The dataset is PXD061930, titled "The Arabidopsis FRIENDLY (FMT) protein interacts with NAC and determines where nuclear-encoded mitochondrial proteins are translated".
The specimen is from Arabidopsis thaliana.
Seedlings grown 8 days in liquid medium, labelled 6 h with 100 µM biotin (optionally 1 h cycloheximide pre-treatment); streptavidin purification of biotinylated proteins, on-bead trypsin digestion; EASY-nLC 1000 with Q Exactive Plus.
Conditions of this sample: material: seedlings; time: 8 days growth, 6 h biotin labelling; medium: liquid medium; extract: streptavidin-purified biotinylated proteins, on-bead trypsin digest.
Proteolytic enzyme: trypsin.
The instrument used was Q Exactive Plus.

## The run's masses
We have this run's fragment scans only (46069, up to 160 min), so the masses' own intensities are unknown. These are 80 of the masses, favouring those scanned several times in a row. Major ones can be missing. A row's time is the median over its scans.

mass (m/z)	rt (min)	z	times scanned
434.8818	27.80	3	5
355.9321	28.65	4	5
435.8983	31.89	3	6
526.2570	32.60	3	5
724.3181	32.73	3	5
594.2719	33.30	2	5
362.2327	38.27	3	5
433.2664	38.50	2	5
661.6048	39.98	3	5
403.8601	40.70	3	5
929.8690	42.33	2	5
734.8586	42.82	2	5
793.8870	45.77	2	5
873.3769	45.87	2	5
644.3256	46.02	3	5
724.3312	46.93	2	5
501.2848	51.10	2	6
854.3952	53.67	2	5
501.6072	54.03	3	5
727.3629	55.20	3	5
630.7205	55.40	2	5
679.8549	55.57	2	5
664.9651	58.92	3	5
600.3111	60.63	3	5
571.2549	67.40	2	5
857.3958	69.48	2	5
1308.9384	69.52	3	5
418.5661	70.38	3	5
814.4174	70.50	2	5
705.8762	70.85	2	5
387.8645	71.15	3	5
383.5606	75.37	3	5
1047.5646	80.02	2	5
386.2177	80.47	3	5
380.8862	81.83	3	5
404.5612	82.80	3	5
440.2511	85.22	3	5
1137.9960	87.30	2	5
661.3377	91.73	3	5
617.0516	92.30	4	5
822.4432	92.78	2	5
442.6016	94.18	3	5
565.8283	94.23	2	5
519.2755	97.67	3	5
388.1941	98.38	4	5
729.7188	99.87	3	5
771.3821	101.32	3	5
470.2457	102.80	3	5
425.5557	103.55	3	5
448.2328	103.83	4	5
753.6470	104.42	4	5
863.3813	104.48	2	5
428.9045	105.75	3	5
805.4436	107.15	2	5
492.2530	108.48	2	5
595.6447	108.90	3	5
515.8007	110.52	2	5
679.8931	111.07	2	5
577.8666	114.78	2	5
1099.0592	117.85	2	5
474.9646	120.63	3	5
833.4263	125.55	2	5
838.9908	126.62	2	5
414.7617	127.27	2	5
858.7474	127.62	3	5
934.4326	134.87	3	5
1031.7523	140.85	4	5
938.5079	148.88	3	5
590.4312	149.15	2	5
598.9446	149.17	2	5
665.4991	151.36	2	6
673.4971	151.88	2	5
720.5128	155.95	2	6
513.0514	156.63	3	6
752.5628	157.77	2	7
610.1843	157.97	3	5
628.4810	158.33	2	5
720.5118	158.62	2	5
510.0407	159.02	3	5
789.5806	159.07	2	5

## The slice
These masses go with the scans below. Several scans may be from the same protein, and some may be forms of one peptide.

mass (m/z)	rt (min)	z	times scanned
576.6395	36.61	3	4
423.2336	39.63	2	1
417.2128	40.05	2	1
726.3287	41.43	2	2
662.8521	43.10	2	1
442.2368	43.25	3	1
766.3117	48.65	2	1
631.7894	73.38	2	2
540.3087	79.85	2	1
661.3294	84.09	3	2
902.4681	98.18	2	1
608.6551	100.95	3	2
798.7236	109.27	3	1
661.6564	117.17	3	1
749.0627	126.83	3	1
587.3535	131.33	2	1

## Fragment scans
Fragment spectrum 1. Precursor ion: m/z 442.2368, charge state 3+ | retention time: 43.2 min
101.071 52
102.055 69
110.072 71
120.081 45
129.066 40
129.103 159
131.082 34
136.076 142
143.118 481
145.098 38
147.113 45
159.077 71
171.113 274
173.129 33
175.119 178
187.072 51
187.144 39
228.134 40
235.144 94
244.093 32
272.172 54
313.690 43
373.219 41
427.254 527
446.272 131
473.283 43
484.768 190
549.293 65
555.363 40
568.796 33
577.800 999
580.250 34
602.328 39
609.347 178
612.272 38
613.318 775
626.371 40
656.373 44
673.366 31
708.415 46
Peaks accounted for:
577.800,y11++
613.318,y12++
427.254,y8++
143.118,a2
171.113,b2
484.768,y9++
609.347,y5-NH3
175.119,y1
159.077,internal GE-CO
102.055,imm. E
549.293,y10++
101.071,internal AG-CO
187.072,internal GE
708.415,y6-NH3
313.690,y5++
373.219,y3
626.371,y5
129.066,internal AG
228.134,b3
568.796,y11-H2O++
244.093,internal DGA
Peptide: VAGEDGAVPRPTR - firm, 99%
From: Microtubule-associated protein TORTIFOLIA1 (TOR1, Q9T041)

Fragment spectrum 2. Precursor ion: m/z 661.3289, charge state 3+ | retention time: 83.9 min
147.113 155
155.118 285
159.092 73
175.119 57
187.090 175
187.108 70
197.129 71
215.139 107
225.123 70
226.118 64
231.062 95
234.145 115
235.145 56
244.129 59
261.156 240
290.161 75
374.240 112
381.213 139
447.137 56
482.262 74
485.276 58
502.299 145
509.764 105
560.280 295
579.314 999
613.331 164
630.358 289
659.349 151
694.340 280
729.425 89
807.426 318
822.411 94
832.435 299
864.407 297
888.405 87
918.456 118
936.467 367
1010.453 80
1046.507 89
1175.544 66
Peaks accounted for: no ion series assigned
Peptide: unknown

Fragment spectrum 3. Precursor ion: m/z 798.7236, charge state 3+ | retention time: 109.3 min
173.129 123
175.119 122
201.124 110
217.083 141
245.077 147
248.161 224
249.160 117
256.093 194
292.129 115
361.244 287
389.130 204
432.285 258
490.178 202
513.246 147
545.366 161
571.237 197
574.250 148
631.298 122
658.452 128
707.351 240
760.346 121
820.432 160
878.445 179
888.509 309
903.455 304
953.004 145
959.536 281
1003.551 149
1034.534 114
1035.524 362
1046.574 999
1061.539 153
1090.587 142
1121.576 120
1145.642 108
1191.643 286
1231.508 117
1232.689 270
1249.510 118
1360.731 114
Peaks accounted for:
1046.574,y10
888.509,y8
903.455,y17++
361.244,y3
959.536,y9
1232.689,y12
432.285,y4
248.161,y2
389.130,b4
490.178,b5
571.237,b6-H2O
256.093,b3-H2O
545.366,y5
245.077,internal ED
953.004,y18++
217.083,internal SE
658.452,y6
173.129,internal TV-CO
1249.510,b12
1231.508,b12-H2O
1360.731,y13
201.124,internal TV
1145.642,y11
Peptide: GSEDTVSDDKQSVSADDLLALTK - firm, 99%
From: Exocyst complex component SEC5A (SEC5A, Q8S3U9)

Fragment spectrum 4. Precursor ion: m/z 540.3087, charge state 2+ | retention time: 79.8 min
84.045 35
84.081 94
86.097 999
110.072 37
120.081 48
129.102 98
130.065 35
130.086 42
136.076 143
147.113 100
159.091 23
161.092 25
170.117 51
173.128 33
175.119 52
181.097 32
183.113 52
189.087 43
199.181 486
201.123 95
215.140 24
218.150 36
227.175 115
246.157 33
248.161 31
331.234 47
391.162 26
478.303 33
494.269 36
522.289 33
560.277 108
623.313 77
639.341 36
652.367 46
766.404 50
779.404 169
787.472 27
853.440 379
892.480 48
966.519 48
Peaks accounted for:
86.097,imm. L/I
199.181,a2
853.440,y8
227.175,b2
147.113,y1
129.102,y1-H2O
201.123,y2-NH3
84.081,imm. K-NH3
766.404,y7
120.081,imm. F
966.519,y9
331.234,y3
652.367,y6
130.086,y1-NH3
218.150,y2
478.303,y4
Peptide: LLSNSSFLAK - firm, 99%
From: Microtubule-associated protein TORTIFOLIA1 (TOR1, Q9T041)

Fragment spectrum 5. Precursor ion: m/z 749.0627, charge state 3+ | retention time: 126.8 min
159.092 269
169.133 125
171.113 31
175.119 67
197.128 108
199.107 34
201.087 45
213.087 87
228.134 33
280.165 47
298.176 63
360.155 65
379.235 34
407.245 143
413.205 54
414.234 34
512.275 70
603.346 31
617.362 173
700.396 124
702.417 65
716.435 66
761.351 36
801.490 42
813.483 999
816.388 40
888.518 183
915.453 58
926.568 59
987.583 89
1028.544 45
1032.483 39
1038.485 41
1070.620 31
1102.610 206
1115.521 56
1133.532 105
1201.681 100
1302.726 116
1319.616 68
Peaks accounted for:
813.483,y7
159.092,imm. W
617.362,y5
407.245,y7++
1133.532,b11
1319.616,b12
175.119,y1
716.435,y6
926.568,y8
1115.521,b11-H2O
1032.483,b10
171.113,internal GI
Peptide: ASTEGISKEETWIPVSILER - good, 90%
From: Exocyst complex component SEC5A (SEC5A, Q8S3U9)
Probable co-eluting peptide: VPTVDVSVVDLTVR (2+, m/z 749.93): b2 197.128, b3 298.176, b5 512.275, y5 603.346, y6 702.417, y8 888.518, y9 987.583, y10 1102.610, y11 1201.681, y12 1302.726

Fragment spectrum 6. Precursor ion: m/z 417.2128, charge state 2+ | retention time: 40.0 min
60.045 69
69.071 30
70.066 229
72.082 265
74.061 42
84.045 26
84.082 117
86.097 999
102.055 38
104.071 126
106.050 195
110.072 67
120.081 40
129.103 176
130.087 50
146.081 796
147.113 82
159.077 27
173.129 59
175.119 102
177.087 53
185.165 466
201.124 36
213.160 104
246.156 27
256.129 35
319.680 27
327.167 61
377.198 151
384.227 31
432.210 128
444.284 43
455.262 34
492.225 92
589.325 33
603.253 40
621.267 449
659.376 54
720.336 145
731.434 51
Peaks accounted for:
86.097,imm. L/I
185.165,a2
621.267,y5
72.082,imm. V
377.198,y3
720.336,y6
213.160,b2
175.119,y1
492.225,y4
603.253,y5-H2O
102.055,imm. E
246.156,y2
84.045,imm. E-H2O
Peptide: IVEDMAR - firm, 99%
From: Microtubule-associated protein TORTIFOLIA1 (TOR1, Q9T041)

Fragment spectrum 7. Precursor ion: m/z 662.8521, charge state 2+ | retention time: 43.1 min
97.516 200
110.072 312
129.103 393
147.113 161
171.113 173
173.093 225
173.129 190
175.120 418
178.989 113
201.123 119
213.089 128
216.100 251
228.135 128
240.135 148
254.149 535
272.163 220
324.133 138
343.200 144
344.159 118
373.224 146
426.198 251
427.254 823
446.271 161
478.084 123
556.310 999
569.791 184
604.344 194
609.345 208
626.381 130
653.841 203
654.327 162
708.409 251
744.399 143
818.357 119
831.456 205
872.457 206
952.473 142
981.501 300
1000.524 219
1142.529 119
The same neutral mass as scan 1, at another charge and at about the same time. The peaks in common include scan 1's b2, b3, y1, y3, y5 and y8++.
Peaks accounted for:
427.254,y8++
175.120,y1
708.409,y6-NH3
609.345,y5-NH3
653.841,precursor-H2O++
171.113,b2
373.224,y3
952.473,b10
626.381,y5
228.135,b3
Peptide: VAGEDGAVPRPTR - firm, 98%
From: Microtubule-associated protein TORTIFOLIA1 (TOR1, Q9T041)

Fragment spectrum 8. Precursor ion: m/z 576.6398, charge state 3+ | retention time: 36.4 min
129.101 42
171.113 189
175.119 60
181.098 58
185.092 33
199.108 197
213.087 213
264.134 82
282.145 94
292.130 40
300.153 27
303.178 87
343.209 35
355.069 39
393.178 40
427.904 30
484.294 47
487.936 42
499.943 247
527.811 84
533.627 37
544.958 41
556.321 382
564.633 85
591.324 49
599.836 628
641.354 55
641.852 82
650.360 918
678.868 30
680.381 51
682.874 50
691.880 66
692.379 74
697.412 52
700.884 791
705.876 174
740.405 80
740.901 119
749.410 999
Peaks accounted for:
749.410,y15++
650.360,y13++
700.884,y14++
599.836,y12++
556.321,y11++
499.943,y15+++
213.087,b2-H2O
199.108,internal TP
171.113,internal TP-CO
740.901,y15-NH3++
527.811,y10++
641.852,y13-NH3++
740.405,y15-H2O++
692.379,y14-H2O++ M+1
691.880,y14-H2O++
175.119,y1
181.098,internal TP-H2O
641.354,y13-H2O++
697.412,y6
680.381,y6-NH3
591.324,y12-NH3++
484.294,y9++
533.627,y16+++
343.209,y3
300.153,a3
Peptide: [Acetyl]-STPTTSGSAAKPTRPAR - firm, 99%
From: Microtubule-associated protein TORTIFOLIA1 (TOR1, Q9T041)

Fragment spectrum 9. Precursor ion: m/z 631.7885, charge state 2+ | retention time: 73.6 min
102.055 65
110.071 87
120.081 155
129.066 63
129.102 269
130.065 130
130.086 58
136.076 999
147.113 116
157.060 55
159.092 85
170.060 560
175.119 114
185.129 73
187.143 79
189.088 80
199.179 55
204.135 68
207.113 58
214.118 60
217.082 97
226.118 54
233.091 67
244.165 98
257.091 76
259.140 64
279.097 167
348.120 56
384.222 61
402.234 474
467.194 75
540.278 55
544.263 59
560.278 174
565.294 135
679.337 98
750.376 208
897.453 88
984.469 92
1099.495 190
Peaks accounted for:
136.076,imm. Y
402.234,y4
129.102,y1-H2O
750.376,y7
1099.495,y10
279.097,b2
120.081,imm. F
565.294,y5
147.113,y1
679.337,y6
984.469,y9
897.453,y8
204.135,y2
384.222,y4-H2O
130.086,y1-NH3
348.120,b3-H2O
Peptide: YN[Deamidated]SFANYPTGK - firm, 99%
From: Microtubule-associated protein TORTIFOLIA1 (TOR1, Q9T041)

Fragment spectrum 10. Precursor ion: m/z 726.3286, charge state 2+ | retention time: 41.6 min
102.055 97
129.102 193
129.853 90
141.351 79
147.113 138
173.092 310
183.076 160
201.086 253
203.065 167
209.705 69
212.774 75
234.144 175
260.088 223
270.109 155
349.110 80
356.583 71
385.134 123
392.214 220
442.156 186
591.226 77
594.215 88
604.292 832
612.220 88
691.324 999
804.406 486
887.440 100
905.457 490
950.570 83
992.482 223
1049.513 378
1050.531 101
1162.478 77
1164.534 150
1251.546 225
Peaks accounted for:
691.324,y7
604.292,y6
905.457,y9
804.406,y8
1049.513,y11
173.092,a2
201.086,b2
260.088,internal SDG
992.482,y10
392.214,y4
129.102,y1-H2O
442.156,b5-H2O
234.144,y2
203.065,internal SD
183.076,b2-H2O
270.109,b3-H2O
1164.534,y12
147.113,y1
385.134,b4-H2O
887.440,y9-H2O
102.055,a1
Peptide: EASDGSTLSPDSASK - firm, 99%
From: Microtubule-associated protein TORTIFOLIA1 (TOR1, Q9T041)

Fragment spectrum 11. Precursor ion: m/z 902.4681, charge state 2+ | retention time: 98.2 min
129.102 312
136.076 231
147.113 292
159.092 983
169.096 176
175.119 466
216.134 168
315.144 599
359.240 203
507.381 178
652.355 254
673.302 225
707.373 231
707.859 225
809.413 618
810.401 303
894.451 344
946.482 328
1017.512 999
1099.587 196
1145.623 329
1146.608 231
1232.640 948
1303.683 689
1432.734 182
Peaks accounted for:
1017.512,y9
159.092,imm. W
1232.640,y11
1303.683,y12
809.413,y14++
315.144,internal WQ
175.119,y1
1145.623,y10
652.355,y12++
707.373,y13-H2O++
707.859,y13-NH3++
359.240,y3
169.096,b2-H2O
216.134,internal SK
Peptide: SVWQASKDEATLEAIR - good, 90%
From: Microtubule-associated protein TORTIFOLIA1 (TOR1, Q9T041) (or a close relative)

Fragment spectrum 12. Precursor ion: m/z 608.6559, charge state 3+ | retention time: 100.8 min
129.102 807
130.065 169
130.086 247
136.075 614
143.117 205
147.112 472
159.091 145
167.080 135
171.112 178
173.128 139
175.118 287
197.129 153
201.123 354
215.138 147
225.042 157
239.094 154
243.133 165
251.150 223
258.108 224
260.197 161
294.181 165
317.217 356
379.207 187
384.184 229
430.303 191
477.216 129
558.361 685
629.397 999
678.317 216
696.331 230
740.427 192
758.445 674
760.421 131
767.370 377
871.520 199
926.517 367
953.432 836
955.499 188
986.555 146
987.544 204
Peaks accounted for:
629.397,y7
953.432,b9
129.102,y1-H2O
558.361,y6
758.445,y8
147.112,y1
767.370,b7
317.217,y3
130.086,y1-NH3
696.331,b6
384.184,b7++
258.108,internal AAD
251.150,b2
678.317,b6-H2O
143.117,internal LG-CO
871.520,y9
740.427,y8-H2O
430.303,y4
379.207,b3
171.112,internal LG
243.133,internal LE
260.197,y2
215.138,internal LE-CO
986.555,y10
477.216,b9++
Peptide: IHQDTTAADLEAGALGLK - firm, 99%
From: Exocyst complex component SEC5A (SEC5A, Q8S3U9)

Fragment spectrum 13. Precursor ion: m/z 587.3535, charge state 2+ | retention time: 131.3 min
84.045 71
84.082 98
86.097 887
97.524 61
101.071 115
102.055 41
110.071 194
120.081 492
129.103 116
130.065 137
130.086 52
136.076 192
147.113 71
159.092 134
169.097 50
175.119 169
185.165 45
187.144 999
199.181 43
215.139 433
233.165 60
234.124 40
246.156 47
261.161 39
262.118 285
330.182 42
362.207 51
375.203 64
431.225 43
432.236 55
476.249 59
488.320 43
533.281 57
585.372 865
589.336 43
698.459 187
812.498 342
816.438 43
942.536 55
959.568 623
Peaks accounted for:
187.144,a2
86.097,imm. L/I
585.372,y5
959.568,y8
120.081,imm. F
215.139,b2
812.498,y7
262.118,internal FN
698.459,y6
175.119,y1
375.203,internal LFN
233.165,internal LF-CO
476.249,b4
942.536,y8-NH3
362.207,b3
589.336,b5
488.320,y4
234.124,internal FN-CO
261.161,internal LF
Peptide: TLFNLPSIIR - firm, 99%
From: Exocyst complex component SEC5A (SEC5A, Q8S3U9) (or a close relative)

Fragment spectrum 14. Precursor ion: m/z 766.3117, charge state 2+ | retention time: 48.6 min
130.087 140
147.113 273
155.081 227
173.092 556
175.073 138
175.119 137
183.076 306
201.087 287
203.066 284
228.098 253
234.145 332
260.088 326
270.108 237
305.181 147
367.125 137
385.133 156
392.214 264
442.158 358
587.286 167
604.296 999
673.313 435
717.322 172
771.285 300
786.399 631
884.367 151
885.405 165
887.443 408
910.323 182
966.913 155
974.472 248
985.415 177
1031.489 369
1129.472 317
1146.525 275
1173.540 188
Against scan 10, this peptide measures about 79.97 Da heavier. Shared peaks include scan 10's b2, y1, y2, y4 and y6. Shifted by that mass: that scan's y7 to 771.285, y8 to 884.367, y9 to 985.415, y11 to 1129.472.
Peaks accounted for:
604.296,y6
786.399,y8-H3PO4
173.092,a2
673.313,y7-H3PO4
887.443,y9-H3PO4
1031.489,y11-H3PO4
442.158,b5-H2O
234.145,y2
260.088,internal SDG
1129.472,y11
183.076,b2-H2O
771.285,y7
201.087,b2
203.066,internal SD
1146.525,y12-H3PO4
147.113,y1
392.214,y4
974.472,y10-H3PO4
270.108,b3-H2O
910.323,b9-H2O
985.415,y9
717.322,precursor-H3PO4++
385.133,b4-H2O
884.367,y8
305.181,y3
130.087,y1-NH3
175.073,internal SD-CO
Peptide: EASDGSTLS[Phospho]PDSASK - firm, 99%
From: Microtubule-associated protein TORTIFOLIA1 (TOR1, Q9T041)

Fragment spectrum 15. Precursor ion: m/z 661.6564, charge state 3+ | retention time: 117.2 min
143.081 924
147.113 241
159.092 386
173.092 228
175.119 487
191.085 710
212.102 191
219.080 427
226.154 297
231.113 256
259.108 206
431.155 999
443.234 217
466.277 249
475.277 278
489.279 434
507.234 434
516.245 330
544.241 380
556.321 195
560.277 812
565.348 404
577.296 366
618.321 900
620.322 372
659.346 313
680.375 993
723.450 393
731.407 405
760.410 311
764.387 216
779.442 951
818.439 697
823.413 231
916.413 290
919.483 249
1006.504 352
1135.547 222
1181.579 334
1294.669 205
Peaks accounted for:
618.321,y5
191.085,a2
818.439,y7
175.119,y1
489.279,y4
219.080,b2
731.407,y6
1181.579,y10
760.410,y13++
916.413,b8
919.483,y8
1294.669,y11
Peptide: SMEDPKIDFTSLENTVR selected as M+1 - firm, 99%
From: Exocyst complex component SEC5A (SEC5A, Q8S3U9) (or a close relative)

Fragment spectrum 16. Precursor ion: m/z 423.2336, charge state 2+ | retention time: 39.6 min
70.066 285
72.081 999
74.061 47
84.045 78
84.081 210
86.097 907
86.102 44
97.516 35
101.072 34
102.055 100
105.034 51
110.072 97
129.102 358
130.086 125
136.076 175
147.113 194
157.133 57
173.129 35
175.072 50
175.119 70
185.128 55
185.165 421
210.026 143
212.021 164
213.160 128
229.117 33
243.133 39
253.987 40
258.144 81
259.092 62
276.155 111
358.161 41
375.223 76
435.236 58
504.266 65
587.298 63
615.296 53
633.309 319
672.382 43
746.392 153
Peaks accounted for:
72.081,imm. V
86.097,imm. L/I
185.165,a2
129.102,y1-H2O
633.309,y5
84.081,imm. K-NH3
147.113,y1
746.392,y6
213.160,b2
130.086,y1-NH3
276.155,y2
102.055,imm. E
258.144,y2-H2O
84.045,imm. E-H2O
375.223,y3
504.266,y4
259.092,internal EE
615.296,y5-H2O
358.161,internal EEV
243.133,internal LE
229.117,internal EV
Peptide: VLEEVEK - firm, 99%
From: Exocyst complex component SEC5A (SEC5A, Q8S3U9) (or a close relative)

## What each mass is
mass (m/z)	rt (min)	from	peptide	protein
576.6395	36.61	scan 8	[Acetyl]-STPTTSGSAAKPTRPAR	TOR1
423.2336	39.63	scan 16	VLEEVEK	SEC5A (or a close relative)
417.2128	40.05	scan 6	IVEDMAR	TOR1
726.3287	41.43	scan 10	EASDGSTLSPDSASK	TOR1
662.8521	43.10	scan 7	VAGEDGAVPRPTR	TOR1
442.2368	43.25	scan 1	VAGEDGAVPRPTR	TOR1
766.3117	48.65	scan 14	EASDGSTLS[Phospho]PDSASK	TOR1
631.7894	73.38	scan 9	YN[Deamidated]SFANYPTGK	TOR1
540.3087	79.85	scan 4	LLSNSSFLAK	TOR1
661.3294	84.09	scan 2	not assigned	-
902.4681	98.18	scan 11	SVWQASKDEATLEAIR	TOR1 (or a close relative)
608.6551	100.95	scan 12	IHQDTTAADLEAGALGLK	SEC5A
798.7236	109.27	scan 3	GSEDTVSDDKQSVSADDLLALTK	SEC5A
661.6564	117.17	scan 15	SMEDPKIDFTSLENTVR selected as M+1	SEC5A (or a close relative)
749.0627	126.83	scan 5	ASTEGISKEETWIPVSILER	SEC5A
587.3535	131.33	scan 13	TLFNLPSIIR	SEC5A (or a close relative)

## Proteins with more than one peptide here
- Scans 1, 4, 6, 7, 8, 9, 10, 11 and 14: 7 peptides of Microtubule-associated protein TORTIFOLIA1 (TOR1, Q9T041). These scans cover residues 2-18, 220-229, 362-376, 552-558, 577-587 and 671-699 of its 864 residues. 1 of the peptides could also come from a close relative.
- Scans 3, 5, 12, 13, 15 and 16: 6 peptides of Exocyst complex component SEC5A (SEC5A, Q8S3U9). These scans cover residues 241-258, 348-357, 390-396, 408-424, 661-680 and 999-1021 of its 1090 residues. 3 of the peptides could also come from a close relative.